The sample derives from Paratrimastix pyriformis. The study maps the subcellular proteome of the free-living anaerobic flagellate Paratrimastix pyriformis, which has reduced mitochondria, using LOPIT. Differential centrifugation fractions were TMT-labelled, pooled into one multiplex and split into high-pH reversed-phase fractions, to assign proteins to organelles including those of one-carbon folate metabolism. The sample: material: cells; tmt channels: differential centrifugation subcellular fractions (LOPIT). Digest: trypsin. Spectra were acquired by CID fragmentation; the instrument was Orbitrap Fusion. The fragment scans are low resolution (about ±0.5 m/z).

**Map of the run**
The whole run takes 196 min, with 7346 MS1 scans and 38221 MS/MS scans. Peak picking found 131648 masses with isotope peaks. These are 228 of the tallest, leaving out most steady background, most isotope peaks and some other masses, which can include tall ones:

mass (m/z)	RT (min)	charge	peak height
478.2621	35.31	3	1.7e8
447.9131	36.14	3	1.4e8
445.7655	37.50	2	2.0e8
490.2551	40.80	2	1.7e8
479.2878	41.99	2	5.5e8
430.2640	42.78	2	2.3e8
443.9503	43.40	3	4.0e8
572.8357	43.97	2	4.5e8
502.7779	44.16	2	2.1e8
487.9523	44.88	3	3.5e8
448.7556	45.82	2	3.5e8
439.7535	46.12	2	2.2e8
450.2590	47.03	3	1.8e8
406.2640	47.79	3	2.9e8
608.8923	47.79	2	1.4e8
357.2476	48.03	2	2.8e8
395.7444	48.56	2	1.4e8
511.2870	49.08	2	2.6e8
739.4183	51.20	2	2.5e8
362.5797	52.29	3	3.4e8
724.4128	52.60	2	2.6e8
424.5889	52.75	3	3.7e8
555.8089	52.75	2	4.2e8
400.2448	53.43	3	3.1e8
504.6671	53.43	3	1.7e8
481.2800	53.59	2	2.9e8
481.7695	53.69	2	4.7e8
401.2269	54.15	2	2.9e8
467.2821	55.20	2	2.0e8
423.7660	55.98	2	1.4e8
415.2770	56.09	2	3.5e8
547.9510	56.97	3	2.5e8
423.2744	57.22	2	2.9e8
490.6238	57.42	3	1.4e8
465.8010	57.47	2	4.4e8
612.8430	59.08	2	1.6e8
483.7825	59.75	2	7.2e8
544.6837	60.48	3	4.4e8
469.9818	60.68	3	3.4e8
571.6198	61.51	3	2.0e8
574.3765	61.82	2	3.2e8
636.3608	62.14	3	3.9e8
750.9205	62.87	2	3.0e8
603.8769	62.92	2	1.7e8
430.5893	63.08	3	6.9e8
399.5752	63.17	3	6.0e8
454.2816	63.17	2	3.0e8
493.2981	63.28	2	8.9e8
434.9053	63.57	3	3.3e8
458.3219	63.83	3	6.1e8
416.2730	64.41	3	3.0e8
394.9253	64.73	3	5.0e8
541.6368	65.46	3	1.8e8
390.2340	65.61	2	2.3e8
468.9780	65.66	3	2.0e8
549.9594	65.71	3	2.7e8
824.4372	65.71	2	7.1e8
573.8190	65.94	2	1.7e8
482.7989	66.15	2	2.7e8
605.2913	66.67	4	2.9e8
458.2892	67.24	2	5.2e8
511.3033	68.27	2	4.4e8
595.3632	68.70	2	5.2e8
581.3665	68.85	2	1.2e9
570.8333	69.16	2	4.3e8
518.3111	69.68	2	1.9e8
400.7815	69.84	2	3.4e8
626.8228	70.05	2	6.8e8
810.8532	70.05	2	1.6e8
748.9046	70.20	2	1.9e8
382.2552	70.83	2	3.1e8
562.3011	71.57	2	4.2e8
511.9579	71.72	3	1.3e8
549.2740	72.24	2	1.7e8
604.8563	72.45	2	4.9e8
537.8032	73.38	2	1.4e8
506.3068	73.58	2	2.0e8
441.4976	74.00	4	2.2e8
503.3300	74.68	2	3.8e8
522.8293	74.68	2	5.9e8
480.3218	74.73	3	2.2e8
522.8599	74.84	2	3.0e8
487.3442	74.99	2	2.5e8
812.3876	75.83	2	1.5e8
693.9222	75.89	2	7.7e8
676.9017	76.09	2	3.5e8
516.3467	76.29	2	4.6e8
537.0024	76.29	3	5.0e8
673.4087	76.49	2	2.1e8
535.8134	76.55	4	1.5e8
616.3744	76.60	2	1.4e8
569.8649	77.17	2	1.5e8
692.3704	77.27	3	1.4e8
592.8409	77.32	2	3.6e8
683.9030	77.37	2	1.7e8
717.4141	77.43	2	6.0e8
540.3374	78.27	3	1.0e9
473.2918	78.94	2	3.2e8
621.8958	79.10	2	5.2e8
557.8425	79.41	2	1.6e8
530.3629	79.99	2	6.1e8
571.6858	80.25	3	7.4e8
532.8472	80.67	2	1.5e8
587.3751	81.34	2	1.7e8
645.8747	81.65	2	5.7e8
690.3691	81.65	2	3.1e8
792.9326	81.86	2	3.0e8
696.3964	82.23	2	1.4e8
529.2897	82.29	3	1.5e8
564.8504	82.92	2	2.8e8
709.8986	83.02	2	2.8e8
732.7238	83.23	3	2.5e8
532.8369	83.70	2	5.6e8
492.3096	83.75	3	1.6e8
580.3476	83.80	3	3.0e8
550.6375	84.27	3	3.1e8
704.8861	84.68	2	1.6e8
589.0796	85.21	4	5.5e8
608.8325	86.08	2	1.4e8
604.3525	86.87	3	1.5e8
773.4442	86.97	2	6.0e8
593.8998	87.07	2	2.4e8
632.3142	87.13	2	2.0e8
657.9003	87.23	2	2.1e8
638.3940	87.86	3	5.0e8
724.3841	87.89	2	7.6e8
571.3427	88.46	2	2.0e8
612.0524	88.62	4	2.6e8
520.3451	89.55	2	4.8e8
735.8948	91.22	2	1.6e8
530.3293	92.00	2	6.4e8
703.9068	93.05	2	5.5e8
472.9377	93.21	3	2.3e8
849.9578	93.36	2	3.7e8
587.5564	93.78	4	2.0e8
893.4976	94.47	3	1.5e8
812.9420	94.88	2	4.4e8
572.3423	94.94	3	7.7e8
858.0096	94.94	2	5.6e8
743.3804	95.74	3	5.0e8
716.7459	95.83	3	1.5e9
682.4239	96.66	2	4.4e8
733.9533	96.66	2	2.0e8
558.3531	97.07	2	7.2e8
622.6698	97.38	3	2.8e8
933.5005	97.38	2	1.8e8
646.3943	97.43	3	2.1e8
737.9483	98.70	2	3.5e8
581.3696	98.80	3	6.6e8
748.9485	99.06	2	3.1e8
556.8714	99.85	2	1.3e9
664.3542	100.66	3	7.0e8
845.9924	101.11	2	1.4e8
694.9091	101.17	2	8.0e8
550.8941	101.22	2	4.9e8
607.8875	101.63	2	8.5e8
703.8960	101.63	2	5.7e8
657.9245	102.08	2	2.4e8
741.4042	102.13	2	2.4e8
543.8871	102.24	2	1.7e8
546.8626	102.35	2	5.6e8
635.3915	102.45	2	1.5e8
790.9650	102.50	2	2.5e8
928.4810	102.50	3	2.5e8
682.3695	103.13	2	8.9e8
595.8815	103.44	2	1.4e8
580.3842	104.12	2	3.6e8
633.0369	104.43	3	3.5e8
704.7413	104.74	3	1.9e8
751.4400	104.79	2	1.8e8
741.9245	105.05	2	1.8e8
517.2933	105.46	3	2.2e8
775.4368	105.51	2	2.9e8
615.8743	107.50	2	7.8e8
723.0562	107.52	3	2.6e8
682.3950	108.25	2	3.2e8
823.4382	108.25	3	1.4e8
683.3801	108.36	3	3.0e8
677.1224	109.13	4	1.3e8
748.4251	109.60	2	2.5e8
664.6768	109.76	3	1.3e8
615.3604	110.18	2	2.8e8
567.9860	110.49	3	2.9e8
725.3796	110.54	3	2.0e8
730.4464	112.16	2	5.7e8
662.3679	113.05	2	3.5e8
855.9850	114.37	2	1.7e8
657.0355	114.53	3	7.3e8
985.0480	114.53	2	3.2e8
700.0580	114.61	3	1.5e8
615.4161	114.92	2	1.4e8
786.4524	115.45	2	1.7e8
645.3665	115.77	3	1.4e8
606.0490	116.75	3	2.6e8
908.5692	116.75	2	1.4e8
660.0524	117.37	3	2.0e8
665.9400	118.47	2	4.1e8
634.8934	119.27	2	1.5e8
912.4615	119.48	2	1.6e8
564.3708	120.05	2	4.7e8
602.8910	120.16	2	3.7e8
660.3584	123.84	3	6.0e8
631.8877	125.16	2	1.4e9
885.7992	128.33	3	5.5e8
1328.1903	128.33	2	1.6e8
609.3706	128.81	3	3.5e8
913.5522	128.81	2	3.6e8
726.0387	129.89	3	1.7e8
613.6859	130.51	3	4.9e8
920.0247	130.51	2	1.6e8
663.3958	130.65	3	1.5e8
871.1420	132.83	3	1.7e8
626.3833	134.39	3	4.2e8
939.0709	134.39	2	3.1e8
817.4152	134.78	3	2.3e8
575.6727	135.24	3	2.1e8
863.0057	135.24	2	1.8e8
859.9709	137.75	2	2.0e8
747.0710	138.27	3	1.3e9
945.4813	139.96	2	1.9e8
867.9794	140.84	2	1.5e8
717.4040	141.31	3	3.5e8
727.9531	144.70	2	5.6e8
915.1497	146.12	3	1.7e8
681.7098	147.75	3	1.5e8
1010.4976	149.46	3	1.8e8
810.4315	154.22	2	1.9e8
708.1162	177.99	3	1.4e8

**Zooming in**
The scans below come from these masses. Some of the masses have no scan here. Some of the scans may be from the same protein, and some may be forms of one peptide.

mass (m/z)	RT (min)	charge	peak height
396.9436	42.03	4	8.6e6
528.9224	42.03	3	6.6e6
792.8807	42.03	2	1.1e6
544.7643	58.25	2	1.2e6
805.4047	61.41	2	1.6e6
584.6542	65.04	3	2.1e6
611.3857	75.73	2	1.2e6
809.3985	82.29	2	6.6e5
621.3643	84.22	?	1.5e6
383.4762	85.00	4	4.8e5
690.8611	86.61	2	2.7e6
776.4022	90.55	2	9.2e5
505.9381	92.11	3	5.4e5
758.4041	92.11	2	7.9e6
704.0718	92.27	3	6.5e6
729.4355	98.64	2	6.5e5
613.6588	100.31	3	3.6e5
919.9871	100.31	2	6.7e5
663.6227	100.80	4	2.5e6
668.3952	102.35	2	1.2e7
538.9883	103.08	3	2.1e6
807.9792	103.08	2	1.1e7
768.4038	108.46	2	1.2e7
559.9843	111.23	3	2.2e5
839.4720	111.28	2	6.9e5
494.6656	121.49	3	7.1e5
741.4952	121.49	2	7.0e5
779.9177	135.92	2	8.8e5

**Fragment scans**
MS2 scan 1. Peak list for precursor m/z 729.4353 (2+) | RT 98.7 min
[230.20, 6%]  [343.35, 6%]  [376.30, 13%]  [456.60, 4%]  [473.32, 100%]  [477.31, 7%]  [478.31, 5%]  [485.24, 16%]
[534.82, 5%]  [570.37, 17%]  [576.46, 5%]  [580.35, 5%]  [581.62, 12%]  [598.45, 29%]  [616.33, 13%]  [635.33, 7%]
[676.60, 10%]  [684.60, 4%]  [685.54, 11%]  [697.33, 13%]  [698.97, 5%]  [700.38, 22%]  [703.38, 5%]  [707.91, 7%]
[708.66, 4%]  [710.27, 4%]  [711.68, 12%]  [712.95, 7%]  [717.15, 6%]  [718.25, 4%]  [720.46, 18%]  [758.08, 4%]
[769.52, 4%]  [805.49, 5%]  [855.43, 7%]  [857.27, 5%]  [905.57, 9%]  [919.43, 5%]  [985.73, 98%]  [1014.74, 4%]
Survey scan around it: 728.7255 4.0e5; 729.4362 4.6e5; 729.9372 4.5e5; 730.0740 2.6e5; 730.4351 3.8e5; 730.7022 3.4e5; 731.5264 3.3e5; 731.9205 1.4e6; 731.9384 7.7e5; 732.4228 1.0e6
Ions assigned: [(343.35, "b1"), (376.30, "y1"), (473.32, "y2"), (570.37, "y3-H2O"), (700.38, "b4"), (720.46, "parent-H2O²⁺"), (855.43, "y6-H2O"), (985.73, "b7")]
Ranked matches:
- [TMT6plex]-LIEDGIDPK[TMT6plex] [0.98]
From: Chromatin structure-remodeling complex subunit snf21 (PAPYR_6229, A0ABQ8UFR5)

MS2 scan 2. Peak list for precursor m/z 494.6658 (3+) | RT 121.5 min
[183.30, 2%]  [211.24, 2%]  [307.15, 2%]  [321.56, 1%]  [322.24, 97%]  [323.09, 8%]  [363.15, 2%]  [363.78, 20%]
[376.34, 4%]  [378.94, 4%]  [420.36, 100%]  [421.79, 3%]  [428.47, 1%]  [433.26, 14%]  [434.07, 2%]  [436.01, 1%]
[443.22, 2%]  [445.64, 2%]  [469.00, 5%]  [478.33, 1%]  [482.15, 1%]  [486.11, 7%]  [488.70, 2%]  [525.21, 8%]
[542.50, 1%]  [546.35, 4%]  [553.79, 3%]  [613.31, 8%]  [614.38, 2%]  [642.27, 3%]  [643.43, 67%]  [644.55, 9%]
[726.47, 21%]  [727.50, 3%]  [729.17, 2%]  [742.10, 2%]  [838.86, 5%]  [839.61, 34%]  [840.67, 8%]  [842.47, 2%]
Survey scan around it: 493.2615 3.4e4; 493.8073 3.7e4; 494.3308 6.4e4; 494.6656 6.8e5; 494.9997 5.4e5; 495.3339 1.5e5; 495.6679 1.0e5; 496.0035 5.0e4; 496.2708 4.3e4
Ions assigned: [(307.15, "b5²⁺"), (322.24, "y4²⁺"), (363.78, "b6²⁺"), (376.34, "y1"), (378.94, "y5²⁺"), (420.36, "b7²⁺"), (433.26, "y2"), (434.07, "y2 13C"), (443.22, "b3"), (469.00, "b8²⁺"), (525.21, "b9²⁺"), (546.35, "y3"), (553.79, "b10²⁺"), (613.31, "b5"), (614.38, "b5 13C"), (643.43, "y4"), (644.55, "y4 13C"), (726.47, "b6"), (727.50, "b6 13C"), (839.61, "b7"), (840.67, "b7 13C")]
Ranked matches:
- [TMT6plex]-AAAVALIPLGK[TMT6plex] [0.99]
From: DNA alkylation repair enzyme superfamily (PAPYR_13463, A0ABQ8U3Q4)

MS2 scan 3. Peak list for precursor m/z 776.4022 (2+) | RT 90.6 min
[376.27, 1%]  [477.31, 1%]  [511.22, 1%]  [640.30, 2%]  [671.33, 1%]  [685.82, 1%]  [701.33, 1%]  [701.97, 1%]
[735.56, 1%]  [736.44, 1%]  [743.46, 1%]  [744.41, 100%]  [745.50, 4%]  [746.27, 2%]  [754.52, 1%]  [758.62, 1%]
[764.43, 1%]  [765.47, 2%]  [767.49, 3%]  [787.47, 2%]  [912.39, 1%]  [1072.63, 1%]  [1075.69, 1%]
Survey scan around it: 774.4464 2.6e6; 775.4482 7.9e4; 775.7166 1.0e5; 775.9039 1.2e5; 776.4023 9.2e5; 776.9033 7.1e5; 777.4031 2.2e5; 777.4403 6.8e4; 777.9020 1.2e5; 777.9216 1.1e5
Ions assigned: [(376.27, "y1"), (477.31, "y2"), (767.49, "parent-H2O²⁺"), (787.47, "y4"), (912.39, "b5")]
Ranked matches:
- [TMT6plex]-DM[Oxidation]C[Carbamidomethyl]IFYTK[TMT6plex] [0.90]
From: START domain-containing protein (PAPYR_13393, A0ABQ8U3T0)

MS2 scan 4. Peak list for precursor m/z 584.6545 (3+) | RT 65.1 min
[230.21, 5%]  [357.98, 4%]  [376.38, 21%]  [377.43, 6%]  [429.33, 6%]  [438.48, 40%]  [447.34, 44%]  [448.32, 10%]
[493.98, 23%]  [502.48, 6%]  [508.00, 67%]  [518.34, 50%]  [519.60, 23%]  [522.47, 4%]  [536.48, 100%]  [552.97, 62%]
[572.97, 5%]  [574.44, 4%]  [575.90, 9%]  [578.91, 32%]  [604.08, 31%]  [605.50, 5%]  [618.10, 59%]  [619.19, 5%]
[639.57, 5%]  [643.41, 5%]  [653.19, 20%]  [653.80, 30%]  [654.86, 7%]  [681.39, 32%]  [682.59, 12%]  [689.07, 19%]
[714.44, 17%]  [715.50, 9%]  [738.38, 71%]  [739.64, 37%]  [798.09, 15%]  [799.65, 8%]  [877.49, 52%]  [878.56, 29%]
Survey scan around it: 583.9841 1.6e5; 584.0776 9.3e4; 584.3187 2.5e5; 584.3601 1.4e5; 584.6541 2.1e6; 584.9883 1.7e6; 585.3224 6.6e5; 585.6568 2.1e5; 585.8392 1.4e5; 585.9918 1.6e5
Ions assigned: [(376.38, "y1"), (377.43, "y1 13C"), (438.48, "y6²⁺"), (447.34, "y2"), (448.32, "y2 13C"), (508.00, "b7²⁺"), (518.34, "y3"), (519.60, "y7²⁺"), (536.48, "b8²⁺"), (578.91, "parent-H2O³⁺"), (618.10, "b9²⁺"), (643.41, "b4"), (653.80, "b10²⁺"), (681.39, "y4"), (682.59, "y4 13C"), (689.07, "b11²⁺"), (714.44, "b5"), (715.50, "b5 13C"), (738.38, "y5"), (877.49, "b6"), (878.56, "b6 13C")]
Ranked matches:
- [TMT6plex]-NIEGAYHGYAAK[TMT6plex] [0.99]
From: alpha-amylase (PAPYR_9647, A0ABQ8U9J2)

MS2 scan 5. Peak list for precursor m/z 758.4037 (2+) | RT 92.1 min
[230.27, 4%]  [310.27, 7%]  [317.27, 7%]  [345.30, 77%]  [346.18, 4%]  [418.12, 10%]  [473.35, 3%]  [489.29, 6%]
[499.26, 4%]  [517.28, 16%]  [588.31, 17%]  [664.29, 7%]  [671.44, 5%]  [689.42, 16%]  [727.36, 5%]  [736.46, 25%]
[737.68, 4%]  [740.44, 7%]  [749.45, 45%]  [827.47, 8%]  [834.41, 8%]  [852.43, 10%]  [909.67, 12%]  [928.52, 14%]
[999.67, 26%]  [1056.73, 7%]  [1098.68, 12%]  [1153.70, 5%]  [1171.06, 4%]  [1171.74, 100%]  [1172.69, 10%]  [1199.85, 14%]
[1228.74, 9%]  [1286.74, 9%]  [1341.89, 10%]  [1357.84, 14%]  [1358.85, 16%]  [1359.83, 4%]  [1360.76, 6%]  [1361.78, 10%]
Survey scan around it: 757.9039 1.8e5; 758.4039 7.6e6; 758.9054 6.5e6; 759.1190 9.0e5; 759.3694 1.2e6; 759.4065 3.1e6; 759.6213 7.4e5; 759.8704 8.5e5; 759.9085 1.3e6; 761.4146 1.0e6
Ions assigned: [(317.27, "b1"), (345.30, "y3"), (418.12, "b2"), (489.29, "a3"), (499.26, "b3-H2O"), (517.28, "b3"), (588.31, "b4"), (664.29, "y6"), (671.44, "b5-H2O"), (689.42, "b5"), (749.45, "parent-H2O²⁺"), (827.47, "y7"), (834.41, "b6-H2O"), (852.43, "b6"), (909.67, "b7"), (928.52, "y8"), (999.67, "y9"), (1056.73, "b8"), (1098.68, "y10"), (1153.70, "b9-H2O"), (1171.74, "b9"), (1172.69, "b9 13C"), (1199.85, "y11"), (1228.74, "b10"), (1341.89, "b11")]
Ranked matches:
- [TMT6plex]-STVATYGFDGIR [0.99]
From: alpha-amylase (PAPYR_9647, A0ABQ8U9J2)

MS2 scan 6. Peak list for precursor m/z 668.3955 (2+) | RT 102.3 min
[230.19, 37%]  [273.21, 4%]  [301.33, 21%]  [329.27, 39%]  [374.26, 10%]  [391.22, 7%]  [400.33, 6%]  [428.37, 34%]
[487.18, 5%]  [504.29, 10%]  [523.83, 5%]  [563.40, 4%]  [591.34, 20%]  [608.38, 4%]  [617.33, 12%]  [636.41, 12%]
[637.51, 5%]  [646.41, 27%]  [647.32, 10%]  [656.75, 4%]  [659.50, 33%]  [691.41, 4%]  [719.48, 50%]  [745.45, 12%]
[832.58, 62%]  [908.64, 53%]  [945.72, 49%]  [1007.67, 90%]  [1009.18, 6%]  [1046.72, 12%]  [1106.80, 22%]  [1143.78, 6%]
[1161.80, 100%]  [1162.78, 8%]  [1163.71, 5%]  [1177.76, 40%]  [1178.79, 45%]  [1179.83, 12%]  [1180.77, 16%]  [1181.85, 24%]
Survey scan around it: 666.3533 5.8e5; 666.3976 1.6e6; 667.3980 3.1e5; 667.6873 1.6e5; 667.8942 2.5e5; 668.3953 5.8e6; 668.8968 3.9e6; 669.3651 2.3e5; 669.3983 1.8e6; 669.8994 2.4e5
Ions assigned: [(273.21, "y2-NH3"), (301.33, "a1"), (329.27, "b1"), (374.26, "y3-NH3"), (391.22, "y3"), (400.33, "a2"), (428.37, "b2"), (487.18, "y4-NH3"), (504.29, "y4"), (563.40, "a3"), (591.34, "b3"), (617.33, "y5"), (659.50, "parent-H2O²⁺"), (691.41, "a4"), (719.48, "b4"), (745.45, "y6"), (832.58, "b5"), (908.64, "y7"), (945.72, "b6"), (1007.67, "y8"), (1046.72, "b7"), (1143.78, "b8-H2O"), (1161.80, "b8"), (1162.78, "b8 13C")]
Ranked matches:
- [TMT6plex]-VVYQIITDR [0.99]
From: alpha-amylase (PAPYR_9647, A0ABQ8U9J2)

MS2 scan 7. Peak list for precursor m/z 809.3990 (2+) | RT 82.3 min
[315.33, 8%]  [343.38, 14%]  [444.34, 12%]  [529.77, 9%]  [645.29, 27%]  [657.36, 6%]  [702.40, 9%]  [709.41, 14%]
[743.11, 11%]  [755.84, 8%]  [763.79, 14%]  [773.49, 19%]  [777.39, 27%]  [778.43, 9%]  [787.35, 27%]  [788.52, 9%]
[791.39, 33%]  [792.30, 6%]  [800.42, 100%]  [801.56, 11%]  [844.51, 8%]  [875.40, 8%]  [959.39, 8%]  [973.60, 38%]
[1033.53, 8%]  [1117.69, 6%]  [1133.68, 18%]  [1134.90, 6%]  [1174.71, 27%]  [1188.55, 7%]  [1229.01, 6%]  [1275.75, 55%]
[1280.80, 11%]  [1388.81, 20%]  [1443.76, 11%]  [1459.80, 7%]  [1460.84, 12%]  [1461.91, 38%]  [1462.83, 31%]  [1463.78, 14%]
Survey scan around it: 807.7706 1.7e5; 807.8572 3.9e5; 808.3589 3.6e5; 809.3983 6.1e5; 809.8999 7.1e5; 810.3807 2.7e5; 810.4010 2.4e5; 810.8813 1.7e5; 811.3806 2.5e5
Ions assigned: [(315.33, "a1"), (343.38, "b1"), (444.34, "b2"), (645.29, "y4"), (773.49, "b6"), (800.42, "parent-H2O²⁺"), (844.51, "b7"), (959.39, "y7"), (973.60, "b8"), (1117.69, "y9"), (1133.68, "b9"), (1174.71, "y10"), (1275.75, "y11"), (1280.80, "b10"), (1443.76, "b11")]
Ranked matches:
- [TMT6plex]-LTGGTNAEC[Carbamidomethyl]FYR [0.99]
From: Uncharacterized protein (PAPYR_12534, A0ABQ8U1R5)

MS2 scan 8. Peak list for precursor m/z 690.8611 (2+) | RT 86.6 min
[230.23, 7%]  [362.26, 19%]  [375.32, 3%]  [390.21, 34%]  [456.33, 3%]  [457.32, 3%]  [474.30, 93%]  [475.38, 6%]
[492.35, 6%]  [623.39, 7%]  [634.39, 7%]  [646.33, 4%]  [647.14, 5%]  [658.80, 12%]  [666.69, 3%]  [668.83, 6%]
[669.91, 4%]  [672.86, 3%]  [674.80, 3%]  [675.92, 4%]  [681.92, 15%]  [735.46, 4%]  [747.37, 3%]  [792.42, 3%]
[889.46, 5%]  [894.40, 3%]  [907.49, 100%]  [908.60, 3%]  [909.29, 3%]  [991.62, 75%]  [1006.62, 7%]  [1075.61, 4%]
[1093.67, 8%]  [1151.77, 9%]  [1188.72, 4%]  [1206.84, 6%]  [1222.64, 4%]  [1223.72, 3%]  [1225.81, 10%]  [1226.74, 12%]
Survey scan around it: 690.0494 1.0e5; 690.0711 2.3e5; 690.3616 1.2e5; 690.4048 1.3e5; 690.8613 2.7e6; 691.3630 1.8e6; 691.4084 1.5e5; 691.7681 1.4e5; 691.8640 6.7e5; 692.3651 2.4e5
Ions assigned: [(362.26, "a1"), (375.32, "y3"), (390.21, "b1"), (456.33, "y4-H2O"), (457.32, "y4-NH3"), (474.30, "y4"), (475.38, "y4 13C"), (634.39, "b3"), (646.33, "y6"), (681.92, "parent-H2O²⁺"), (735.46, "b4"), (747.37, "y7"), (792.42, "b5"), (889.46, "b6-H2O"), (894.40, "y8"), (907.49, "b6"), (908.60, "b6 13C"), (991.62, "y9"), (1006.62, "b7"), (1075.61, "b8-H2O"), (1093.67, "b8"), (1188.72, "b9-H2O"), (1206.84, "b9")]
Ranked matches:
- [TMT6plex]-C[Carbamidomethyl]PFTGN[Deamidated]VSIR [0.99]
From: 40S ribosomal protein S11 (PAPYR_2802, A0ABQ8UUB4)

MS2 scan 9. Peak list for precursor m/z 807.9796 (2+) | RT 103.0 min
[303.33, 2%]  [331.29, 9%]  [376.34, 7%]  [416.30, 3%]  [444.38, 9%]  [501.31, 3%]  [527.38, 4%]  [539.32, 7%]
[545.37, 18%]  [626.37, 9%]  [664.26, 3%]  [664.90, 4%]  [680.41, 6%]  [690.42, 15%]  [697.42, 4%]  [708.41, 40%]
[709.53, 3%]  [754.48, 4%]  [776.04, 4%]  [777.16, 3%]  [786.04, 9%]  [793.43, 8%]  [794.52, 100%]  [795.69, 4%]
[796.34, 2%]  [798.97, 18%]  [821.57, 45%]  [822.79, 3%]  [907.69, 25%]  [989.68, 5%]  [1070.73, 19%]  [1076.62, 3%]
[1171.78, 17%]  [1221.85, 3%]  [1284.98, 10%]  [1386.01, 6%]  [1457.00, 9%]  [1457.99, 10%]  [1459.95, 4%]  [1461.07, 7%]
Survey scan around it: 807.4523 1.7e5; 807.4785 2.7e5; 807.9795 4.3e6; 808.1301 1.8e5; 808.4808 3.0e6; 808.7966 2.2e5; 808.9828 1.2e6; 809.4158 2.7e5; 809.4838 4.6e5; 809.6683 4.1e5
Ions assigned: [(303.33, "a1"), (331.29, "b1"), (376.34, "y1"), (416.30, "a2"), (444.38, "b2"), (527.38, "b3-H2O"), (539.32, "y2"), (545.37, "b3"), (626.37, "y3"), (690.42, "b4-H2O"), (697.42, "y4"), (708.41, "b4"), (709.53, "b4 13C"), (794.52, "y5"), (795.69, "y5 13C"), (798.97, "parent-H2O²⁺"), (821.57, "b5"), (907.69, "y6"), (989.68, "b7"), (1070.73, "y7"), (1076.62, "b8"), (1171.78, "y8"), (1221.85, "b9-H2O"), (1284.98, "y9")]
Ranked matches:
- [TMT6plex]-TLTYLPASYK[TMT6plex] [0.99]
From: alpha-amylase (PAPYR_9647, A0ABQ8U9J2)

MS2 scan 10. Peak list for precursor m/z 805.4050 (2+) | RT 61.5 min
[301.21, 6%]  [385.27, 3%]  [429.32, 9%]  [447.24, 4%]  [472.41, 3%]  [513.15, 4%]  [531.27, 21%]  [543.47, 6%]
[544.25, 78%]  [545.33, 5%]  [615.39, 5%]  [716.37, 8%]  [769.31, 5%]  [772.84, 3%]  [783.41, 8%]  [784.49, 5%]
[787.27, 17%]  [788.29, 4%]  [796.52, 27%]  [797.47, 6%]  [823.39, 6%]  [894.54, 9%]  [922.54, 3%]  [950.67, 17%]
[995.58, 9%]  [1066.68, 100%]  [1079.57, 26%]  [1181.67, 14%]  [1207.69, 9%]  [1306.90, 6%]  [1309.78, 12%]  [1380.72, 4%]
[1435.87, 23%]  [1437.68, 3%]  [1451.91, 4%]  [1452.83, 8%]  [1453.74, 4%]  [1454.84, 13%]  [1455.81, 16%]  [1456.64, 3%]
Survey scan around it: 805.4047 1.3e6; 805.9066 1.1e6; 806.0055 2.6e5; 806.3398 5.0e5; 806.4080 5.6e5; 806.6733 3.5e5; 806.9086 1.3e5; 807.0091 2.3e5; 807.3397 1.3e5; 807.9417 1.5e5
Ions assigned: [(301.21, "b1"), (385.27, "y3-H2O"), (429.32, "b2"), (531.27, "y4"), (544.25, "b3"), (545.33, "b3 13C"), (615.39, "b4"), (716.37, "b5"), (769.31, "b6-H2O"), (787.27, "b6"), (788.29, "b6 13C"), (796.52, "parent-H2O²⁺"), (823.39, "y6"), (894.54, "y7"), (922.54, "a7"), (950.67, "b7"), (995.58, "y8"), (1066.68, "y9"), (1079.57, "b8"), (1181.67, "y10"), (1207.69, "b9"), (1306.90, "b10"), (1309.78, "y11"), (1435.87, "b11")]
Ranked matches:
- [TMT6plex]-AQDATAYEQVER [0.99]
From: 40S ribosomal protein S11 (PAPYR_2802, A0ABQ8UUB4)

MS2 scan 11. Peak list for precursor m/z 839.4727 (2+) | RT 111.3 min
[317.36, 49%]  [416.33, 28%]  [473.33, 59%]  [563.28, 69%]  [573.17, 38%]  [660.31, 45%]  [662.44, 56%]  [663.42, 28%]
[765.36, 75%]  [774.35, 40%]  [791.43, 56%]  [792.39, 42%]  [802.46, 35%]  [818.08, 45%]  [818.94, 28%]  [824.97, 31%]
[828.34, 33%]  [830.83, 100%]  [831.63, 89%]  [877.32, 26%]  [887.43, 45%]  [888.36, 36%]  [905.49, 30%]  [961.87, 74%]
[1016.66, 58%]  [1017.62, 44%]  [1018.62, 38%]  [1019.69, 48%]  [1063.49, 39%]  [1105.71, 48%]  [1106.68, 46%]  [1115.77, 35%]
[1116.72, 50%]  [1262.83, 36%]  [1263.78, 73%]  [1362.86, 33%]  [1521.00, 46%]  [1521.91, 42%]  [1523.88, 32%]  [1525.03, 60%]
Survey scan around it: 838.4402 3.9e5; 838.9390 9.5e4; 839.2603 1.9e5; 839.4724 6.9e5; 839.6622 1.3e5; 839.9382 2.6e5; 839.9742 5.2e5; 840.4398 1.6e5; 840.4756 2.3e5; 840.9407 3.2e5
Ions assigned: [(317.36, "b1"), (416.33, "b2"), (563.28, "b3"), (573.17, "y5"), (660.31, "y6"), (662.44, "b4"), (663.42, "b4 13C"), (791.43, "b5"), (830.83, "parent-H2O²⁺"), (877.32, "a6"), (887.43, "y8"), (905.49, "b6"), (1016.66, "y9"), (1017.62, "y9 13C"), (1105.71, "b8"), (1115.77, "y10"), (1262.83, "y11")]
Ranked matches:
- [TMT6plex]-SVFVENLSPTLSR [0.99]
From: Polyadenylate-binding protein (PAPYR_1702, A0ABQ8US90)

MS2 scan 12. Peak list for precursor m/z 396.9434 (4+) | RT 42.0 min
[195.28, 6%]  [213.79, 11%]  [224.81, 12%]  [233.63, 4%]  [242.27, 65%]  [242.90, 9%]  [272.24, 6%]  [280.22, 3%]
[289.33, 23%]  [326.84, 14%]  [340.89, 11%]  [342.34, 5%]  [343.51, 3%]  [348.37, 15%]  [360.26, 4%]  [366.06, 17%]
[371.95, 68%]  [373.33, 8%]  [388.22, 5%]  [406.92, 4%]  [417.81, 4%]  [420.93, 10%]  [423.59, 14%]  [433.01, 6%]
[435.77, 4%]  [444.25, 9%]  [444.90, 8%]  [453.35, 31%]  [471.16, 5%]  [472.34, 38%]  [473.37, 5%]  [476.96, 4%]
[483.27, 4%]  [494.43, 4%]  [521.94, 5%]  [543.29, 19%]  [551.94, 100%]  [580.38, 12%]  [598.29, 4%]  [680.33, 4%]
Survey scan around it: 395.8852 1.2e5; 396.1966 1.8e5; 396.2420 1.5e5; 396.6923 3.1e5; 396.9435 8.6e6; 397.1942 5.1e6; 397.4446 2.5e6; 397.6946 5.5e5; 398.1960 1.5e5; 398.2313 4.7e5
Ions assigned: [(213.79, "y3²⁺"), (242.27, "y4²⁺"), (289.33, "y2"), (340.89, "b4²⁺"), (348.37, "y8³⁺"), (371.95, "y9³⁺"), (373.33, "y6²⁺"), (420.93, "b5²⁺"), (444.25, "a2 or y7-H2O²⁺"), (453.35, "y7²⁺"), (472.34, "b2"), (473.37, "b2 13C"), (483.27, "y4"), (494.43, "b6²⁺"), (521.94, "y8²⁺"), (543.29, "b3"), (551.94, "b7²⁺"), (580.38, "b8²⁺"), (598.29, "y5"), (680.33, "b4")]
Ranked matches:
- [TMT6plex]-LEAHC[Carbamidomethyl]FDGHNR [0.99]
From: Eukaryotic translation initiation factor 4C (PAPYR_1565, A0ABQ8UYP3)

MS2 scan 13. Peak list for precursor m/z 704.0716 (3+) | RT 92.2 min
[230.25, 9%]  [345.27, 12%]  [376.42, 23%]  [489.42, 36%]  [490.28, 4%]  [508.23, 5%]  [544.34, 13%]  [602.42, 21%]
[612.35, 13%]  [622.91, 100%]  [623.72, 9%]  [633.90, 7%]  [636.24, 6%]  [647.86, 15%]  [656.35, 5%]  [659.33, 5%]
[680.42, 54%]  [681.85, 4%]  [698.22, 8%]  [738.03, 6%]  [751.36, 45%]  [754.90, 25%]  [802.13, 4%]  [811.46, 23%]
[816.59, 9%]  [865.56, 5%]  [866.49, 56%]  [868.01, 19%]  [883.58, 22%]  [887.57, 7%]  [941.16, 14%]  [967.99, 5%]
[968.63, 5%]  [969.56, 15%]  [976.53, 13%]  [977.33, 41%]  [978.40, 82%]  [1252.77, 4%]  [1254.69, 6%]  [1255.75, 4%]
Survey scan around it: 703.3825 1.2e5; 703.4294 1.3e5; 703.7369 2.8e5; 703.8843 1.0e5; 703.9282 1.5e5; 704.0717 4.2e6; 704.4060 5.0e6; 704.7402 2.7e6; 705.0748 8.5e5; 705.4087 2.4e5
Ions assigned: [(345.27, "b1"), (376.42, "y1"), (489.42, "y2"), (508.23, "b2"), (602.42, "y3"), (612.35, "b6²⁺"), (622.91, "y7²⁺"), (636.24, "b3"), (647.86, "b7²⁺"), (680.42, "y8²⁺"), (698.22, "parent-H2O³⁺"), (738.03, "y9²⁺"), (751.36, "b4"), (754.90, "b9²⁺"), (802.13, "y10²⁺"), (811.46, "b10²⁺"), (816.59, "y5"), (866.49, "b5"), (868.01, "b11²⁺"), (883.58, "y11²⁺"), (887.57, "y6")]
Ranked matches:
- [TMT6plex]-DYQDDK[TMT6plex]ADVILK[TMT6plex] [0.99]
From: Eukaryotic translation initiation factor 4C (PAPYR_1565, A0ABQ8UYP3)

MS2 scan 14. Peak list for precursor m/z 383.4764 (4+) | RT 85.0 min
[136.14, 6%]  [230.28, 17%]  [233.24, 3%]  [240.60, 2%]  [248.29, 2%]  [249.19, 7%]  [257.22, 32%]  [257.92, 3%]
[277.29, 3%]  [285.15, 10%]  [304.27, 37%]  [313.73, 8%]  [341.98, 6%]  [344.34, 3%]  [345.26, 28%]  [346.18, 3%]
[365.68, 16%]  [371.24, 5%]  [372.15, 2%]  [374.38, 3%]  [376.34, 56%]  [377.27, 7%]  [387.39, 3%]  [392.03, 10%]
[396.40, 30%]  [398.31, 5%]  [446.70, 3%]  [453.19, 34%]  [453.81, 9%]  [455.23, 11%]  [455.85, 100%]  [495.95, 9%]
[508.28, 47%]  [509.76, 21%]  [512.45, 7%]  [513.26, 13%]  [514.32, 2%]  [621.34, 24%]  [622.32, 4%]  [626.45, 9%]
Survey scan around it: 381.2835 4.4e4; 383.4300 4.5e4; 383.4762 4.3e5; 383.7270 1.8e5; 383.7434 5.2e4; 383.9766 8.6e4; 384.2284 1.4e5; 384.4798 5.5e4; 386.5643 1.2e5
Ions assigned: [(136.14, "imm. Y"), (257.22, "y2²⁺"), (304.27, "y5³⁺"), (313.73, "y3²⁺"), (345.26, "b1"), (376.34, "y1"), (377.27, "y1 13C"), (387.39, "y4²⁺"), (396.40, "y7³⁺"), (453.19, "b5²⁺"), (455.85, "y5²⁺"), (508.28, "b2"), (509.76, "b6²⁺"), (512.45, "y6²⁺"), (513.26, "y2"), (514.32, "y2 13C"), (621.34, "b3"), (622.32, "b3 13C"), (626.45, "y3")]
Ranked matches:
- [TMT6plex]-DYLHFIHK[TMT6plex] [0.99]
From: 40S ribosomal protein S11 (PAPYR_2802, A0ABQ8UUB4)

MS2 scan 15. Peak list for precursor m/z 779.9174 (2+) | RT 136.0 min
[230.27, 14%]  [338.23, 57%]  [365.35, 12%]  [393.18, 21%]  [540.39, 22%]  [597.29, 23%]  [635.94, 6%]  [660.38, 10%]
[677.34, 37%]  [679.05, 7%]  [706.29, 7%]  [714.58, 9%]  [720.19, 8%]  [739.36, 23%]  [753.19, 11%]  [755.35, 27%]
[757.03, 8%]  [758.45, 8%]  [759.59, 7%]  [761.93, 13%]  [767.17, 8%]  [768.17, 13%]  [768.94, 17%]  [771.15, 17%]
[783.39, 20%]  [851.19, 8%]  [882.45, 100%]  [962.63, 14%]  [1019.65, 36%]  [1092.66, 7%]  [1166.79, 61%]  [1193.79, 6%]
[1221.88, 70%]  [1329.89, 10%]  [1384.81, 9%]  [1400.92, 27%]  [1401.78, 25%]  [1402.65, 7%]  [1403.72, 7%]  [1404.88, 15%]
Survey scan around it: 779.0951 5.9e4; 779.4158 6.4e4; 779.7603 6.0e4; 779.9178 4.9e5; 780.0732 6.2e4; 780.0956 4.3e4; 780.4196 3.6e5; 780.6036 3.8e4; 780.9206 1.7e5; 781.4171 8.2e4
Ions assigned: [(338.23, "y2"), (365.35, "a1"), (393.18, "b1"), (540.39, "b2"), (597.29, "b3"), (660.38, "y5-NH3"), (677.34, "y5"), (755.35, "a4"), (758.45, "y6-H2O"), (771.15, "parent-H2O²⁺"), (783.39, "b4"), (882.45, "b5"), (962.63, "y7"), (1019.65, "y8"), (1092.66, "b7"), (1166.79, "y9"), (1193.79, "a8"), (1221.88, "b8"), (1384.81, "b9")]
Ranked matches:
- [TMT6plex]-YFGWVPLEYR [0.99]
From: Calcineurin-like phosphoesterase domain-containing protein (PAPYR_4980, A0ABQ8UIX6)

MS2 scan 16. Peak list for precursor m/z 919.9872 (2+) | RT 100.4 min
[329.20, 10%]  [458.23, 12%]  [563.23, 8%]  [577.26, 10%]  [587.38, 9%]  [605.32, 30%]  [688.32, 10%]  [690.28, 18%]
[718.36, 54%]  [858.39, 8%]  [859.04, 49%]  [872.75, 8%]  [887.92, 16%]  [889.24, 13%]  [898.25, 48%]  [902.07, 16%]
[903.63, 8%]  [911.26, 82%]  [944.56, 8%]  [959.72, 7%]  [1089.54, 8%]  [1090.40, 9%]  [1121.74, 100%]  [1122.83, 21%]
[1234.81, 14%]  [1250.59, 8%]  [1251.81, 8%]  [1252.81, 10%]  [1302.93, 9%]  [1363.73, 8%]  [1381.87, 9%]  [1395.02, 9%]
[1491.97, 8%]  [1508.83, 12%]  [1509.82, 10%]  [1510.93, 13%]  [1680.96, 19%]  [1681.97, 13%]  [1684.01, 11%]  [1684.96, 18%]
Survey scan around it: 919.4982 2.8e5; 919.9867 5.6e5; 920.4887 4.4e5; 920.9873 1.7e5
Ions assigned: [(458.23, "y4-H2O"), (577.26, "a3"), (587.38, "b3-H2O"), (605.32, "b3"), (690.28, "a4"), (718.36, "b4"), (872.75, "b6"), (911.26, "parent-H2O²⁺"), (959.72, "b7"), (1121.74, "y10"), (1122.83, "y10 13C"), (1234.81, "y11"), (1250.59, "b9"), (1363.73, "b10"), (1395.02, "y12"), (1491.97, "y13-NH3"), (1508.83, "y13"), (1509.82, "y13 13C")]
Ranked matches:
- [TMT6plex]-TNC[Carbamidomethyl]LPGSYQLLTSR [0.99]
From: CUB domain-containing protein (PAPYR_1095, A0ABQ8UVL7)

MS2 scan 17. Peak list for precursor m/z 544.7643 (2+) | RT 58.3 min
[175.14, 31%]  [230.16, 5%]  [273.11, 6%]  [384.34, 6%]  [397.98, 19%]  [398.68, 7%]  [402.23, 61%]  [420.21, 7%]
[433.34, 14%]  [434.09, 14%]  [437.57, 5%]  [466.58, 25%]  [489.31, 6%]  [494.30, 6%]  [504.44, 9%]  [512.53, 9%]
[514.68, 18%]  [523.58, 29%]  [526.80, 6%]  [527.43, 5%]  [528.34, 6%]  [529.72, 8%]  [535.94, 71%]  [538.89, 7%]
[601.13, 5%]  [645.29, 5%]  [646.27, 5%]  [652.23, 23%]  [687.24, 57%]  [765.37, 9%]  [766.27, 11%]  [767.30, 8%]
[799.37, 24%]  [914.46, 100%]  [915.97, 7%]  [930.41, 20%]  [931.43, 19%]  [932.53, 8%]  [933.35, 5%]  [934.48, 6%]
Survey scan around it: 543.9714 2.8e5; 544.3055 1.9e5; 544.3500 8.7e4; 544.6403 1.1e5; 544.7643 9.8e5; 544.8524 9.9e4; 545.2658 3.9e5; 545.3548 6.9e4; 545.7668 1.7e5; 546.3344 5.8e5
Ions assigned: [(175.14, "y1"), (273.11, "y2-NH3"), (384.34, "b2-H2O"), (402.23, "b2"), (420.21, "y3-NH3"), (489.31, "b3"), (535.94, "parent-H2O²⁺"), (652.23, "b4"), (687.24, "y5"), (799.37, "b5"), (914.46, "b6")]
Ranked matches:
- [TMT6plex]-GDSYFDR [0.98]
From: CUB domain-containing protein (PAPYR_1095, A0ABQ8UVL7)

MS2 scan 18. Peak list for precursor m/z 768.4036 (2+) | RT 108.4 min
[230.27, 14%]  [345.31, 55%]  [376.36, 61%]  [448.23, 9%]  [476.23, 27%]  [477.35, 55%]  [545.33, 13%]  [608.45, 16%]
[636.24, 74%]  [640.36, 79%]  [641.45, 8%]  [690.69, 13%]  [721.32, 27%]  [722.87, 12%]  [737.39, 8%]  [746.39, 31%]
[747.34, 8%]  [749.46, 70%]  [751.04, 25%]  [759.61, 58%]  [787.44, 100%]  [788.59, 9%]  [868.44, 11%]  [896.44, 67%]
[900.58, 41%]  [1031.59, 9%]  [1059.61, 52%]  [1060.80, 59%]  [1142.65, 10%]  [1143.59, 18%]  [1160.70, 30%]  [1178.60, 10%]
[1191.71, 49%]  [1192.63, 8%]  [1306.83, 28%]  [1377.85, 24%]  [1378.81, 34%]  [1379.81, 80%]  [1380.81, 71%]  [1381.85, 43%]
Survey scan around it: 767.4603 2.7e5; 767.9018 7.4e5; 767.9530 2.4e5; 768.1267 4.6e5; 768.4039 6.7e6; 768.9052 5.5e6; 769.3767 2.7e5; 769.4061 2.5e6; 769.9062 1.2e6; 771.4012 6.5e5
Relative to scan 3, this peptide measures about 16.00 Da lighter. The peaks in common include that scan's y1, y2 and y4. Shifted by that mass: scan 3's b5 to 896.44.
Ions assigned: [(345.31, "b1"), (376.36, "y1"), (448.23, "a2"), (476.23, "b2"), (477.35, "y2"), (608.45, "a3"), (636.24, "b3"), (640.36, "y3"), (641.45, "y3 13C"), (721.32, "a4"), (749.46, "b4"), (759.61, "parent-H2O²⁺"), (787.44, "y4"), (788.59, "y4 13C"), (868.44, "a5"), (896.44, "b5"), (900.58, "y5"), (1031.59, "a6"), (1059.61, "b6"), (1060.80, "y6"), (1142.65, "b7-H2O"), (1160.70, "b7"), (1191.71, "y7"), (1192.63, "y7 13C")]
Ranked matches:
- [TMT6plex]-DMC[Carbamidomethyl]IFYTK[TMT6plex] [0.99]
From: START domain-containing protein (PAPYR_13393, A0ABQ8U3T0)

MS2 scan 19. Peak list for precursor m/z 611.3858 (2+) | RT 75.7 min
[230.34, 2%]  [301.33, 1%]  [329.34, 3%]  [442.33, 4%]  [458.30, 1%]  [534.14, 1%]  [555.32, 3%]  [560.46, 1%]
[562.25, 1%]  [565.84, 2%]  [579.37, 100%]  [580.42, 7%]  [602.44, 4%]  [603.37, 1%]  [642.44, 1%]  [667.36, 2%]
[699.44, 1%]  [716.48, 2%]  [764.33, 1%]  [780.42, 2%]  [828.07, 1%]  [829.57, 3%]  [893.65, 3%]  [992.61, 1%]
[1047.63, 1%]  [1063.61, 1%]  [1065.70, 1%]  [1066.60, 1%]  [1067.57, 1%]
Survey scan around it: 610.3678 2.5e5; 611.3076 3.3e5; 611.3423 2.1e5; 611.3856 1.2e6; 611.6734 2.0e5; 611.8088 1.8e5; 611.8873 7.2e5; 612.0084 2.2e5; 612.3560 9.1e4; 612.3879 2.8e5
Ions assigned: [(329.34, "b1"), (442.33, "b2"), (555.32, "b3"), (602.44, "parent-H2O²⁺"), (642.44, "b4"), (667.36, "y4"), (699.44, "b5"), (780.42, "y5"), (893.65, "y6")]
Ranked matches:
- [TMT6plex]-VIISGM[Oxidation]K[TMT6plex] [0.99]
From: START domain-containing protein (PAPYR_13393, A0ABQ8U3T0)

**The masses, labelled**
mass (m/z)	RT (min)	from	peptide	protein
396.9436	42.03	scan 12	[TMT6plex]-LEAHC[Carbamidomethyl]FDGHNR	Eukaryotic translation initiation factor 4C (A0ABQ8UYP3)
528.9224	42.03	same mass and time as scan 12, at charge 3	[TMT6plex]-LEAHC[Carbamidomethyl]FDGHNR	Eukaryotic translation initiation factor 4C (A0ABQ8UYP3)
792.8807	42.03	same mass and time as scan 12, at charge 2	[TMT6plex]-LEAHC[Carbamidomethyl]FDGHNR	Eukaryotic translation initiation factor 4C (A0ABQ8UYP3)
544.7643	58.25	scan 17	[TMT6plex]-GDSYFDR	CUB domain-containing protein (A0ABQ8UVL7)
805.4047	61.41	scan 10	[TMT6plex]-AQDATAYEQVER	40S ribosomal protein S11 (A0ABQ8UUB4)
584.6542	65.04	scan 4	[TMT6plex]-NIEGAYHGYAAK[TMT6plex]	alpha-amylase (A0ABQ8U9J2)
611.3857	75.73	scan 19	[TMT6plex]-VIISGM[Oxidation]K[TMT6plex]	START domain-containing protein (A0ABQ8U3T0)
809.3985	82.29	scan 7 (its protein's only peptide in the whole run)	[TMT6plex]-LTGGTNAEC[Carbamidomethyl]FYR	Uncharacterized protein (A0ABQ8U1R5) (rests on one peptide)
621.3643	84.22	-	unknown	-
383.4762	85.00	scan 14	[TMT6plex]-DYLHFIHK[TMT6plex]	40S ribosomal protein S11 (A0ABQ8UUB4)
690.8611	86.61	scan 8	[TMT6plex]-C[Carbamidomethyl]PFTGN[Deamidated]VSIR	40S ribosomal protein S11 (A0ABQ8UUB4)
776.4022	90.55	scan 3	[TMT6plex]-DM[Oxidation]C[Carbamidomethyl]IFYTK[TMT6plex]	START domain-containing protein (A0ABQ8U3T0)
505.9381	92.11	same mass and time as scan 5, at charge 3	[TMT6plex]-STVATYGFDGIR	alpha-amylase (A0ABQ8U9J2)
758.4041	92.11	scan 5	[TMT6plex]-STVATYGFDGIR	alpha-amylase (A0ABQ8U9J2)
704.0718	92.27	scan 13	[TMT6plex]-DYQDDK[TMT6plex]ADVILK[TMT6plex]	Eukaryotic translation initiation factor 4C (A0ABQ8UYP3)
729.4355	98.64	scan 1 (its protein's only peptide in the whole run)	[TMT6plex]-LIEDGIDPK[TMT6plex]	Chromatin structure-remodeling complex subunit snf21 (A0ABQ8UFR5) (rests on one peptide)
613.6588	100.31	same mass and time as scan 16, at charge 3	[TMT6plex]-TNC[Carbamidomethyl]LPGSYQLLTSR	CUB domain-containing protein (A0ABQ8UVL7)
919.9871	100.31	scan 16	[TMT6plex]-TNC[Carbamidomethyl]LPGSYQLLTSR	CUB domain-containing protein (A0ABQ8UVL7)
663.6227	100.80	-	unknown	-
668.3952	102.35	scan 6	[TMT6plex]-VVYQIITDR	alpha-amylase (A0ABQ8U9J2)
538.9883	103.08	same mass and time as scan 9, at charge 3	[TMT6plex]-TLTYLPASYK[TMT6plex]	alpha-amylase (A0ABQ8U9J2)
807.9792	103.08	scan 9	[TMT6plex]-TLTYLPASYK[TMT6plex]	alpha-amylase (A0ABQ8U9J2)
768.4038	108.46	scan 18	[TMT6plex]-DMC[Carbamidomethyl]IFYTK[TMT6plex]	START domain-containing protein (A0ABQ8U3T0)
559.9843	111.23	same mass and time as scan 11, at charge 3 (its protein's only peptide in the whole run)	[TMT6plex]-SVFVENLSPTLSR	Polyadenylate-binding protein (A0ABQ8US90) (rests on one peptide)
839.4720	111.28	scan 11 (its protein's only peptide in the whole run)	[TMT6plex]-SVFVENLSPTLSR	Polyadenylate-binding protein (A0ABQ8US90) (rests on one peptide)
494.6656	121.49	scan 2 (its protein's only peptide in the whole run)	[TMT6plex]-AAAVALIPLGK[TMT6plex]	DNA alkylation repair enzyme superfamily (A0ABQ8U3Q4) (rests on one peptide)
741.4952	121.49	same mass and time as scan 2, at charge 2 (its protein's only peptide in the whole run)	[TMT6plex]-AAAVALIPLGK[TMT6plex]	DNA alkylation repair enzyme superfamily (A0ABQ8U3Q4) (rests on one peptide)
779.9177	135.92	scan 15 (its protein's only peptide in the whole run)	[TMT6plex]-YFGWVPLEYR	Calcineurin-like phosphoesterase domain-containing protein (A0ABQ8UIX6) (rests on one peptide)

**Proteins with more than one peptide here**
- Scans 3, 18 and 19: 2 peptides of START domain-containing protein (PAPYR_13393, A0ABQ8U3T0). These scans cover residues 240-247 and 277-283 of its 311 residues.
- Scans 4, 5, 6 and 9: 4 peptides of alpha-amylase (PAPYR_9647, A0ABQ8U9J2). These scans cover residues 31-39, 87-98, 199-210 and 419-428 of its 468 residues.
- Scans 8, 10 and 14: 3 peptides of 40S ribosomal protein S11 (PAPYR_2802, A0ABQ8UUB4). These scans cover residues 18-29, 80-89 and 111-118 of its 177 residues.
- Scans 12 and 13: 2 peptides of Eukaryotic translation initiation factor 4C (PAPYR_1565, A0ABQ8UYP3). These scans cover residues 801-811 and 837-848 of its 900 residues.
- Scans 16 and 17: 2 peptides of CUB domain-containing protein (PAPYR_1095, A0ABQ8UVL7). These scans cover residues 22-35 and 424-430 of its 829 residues.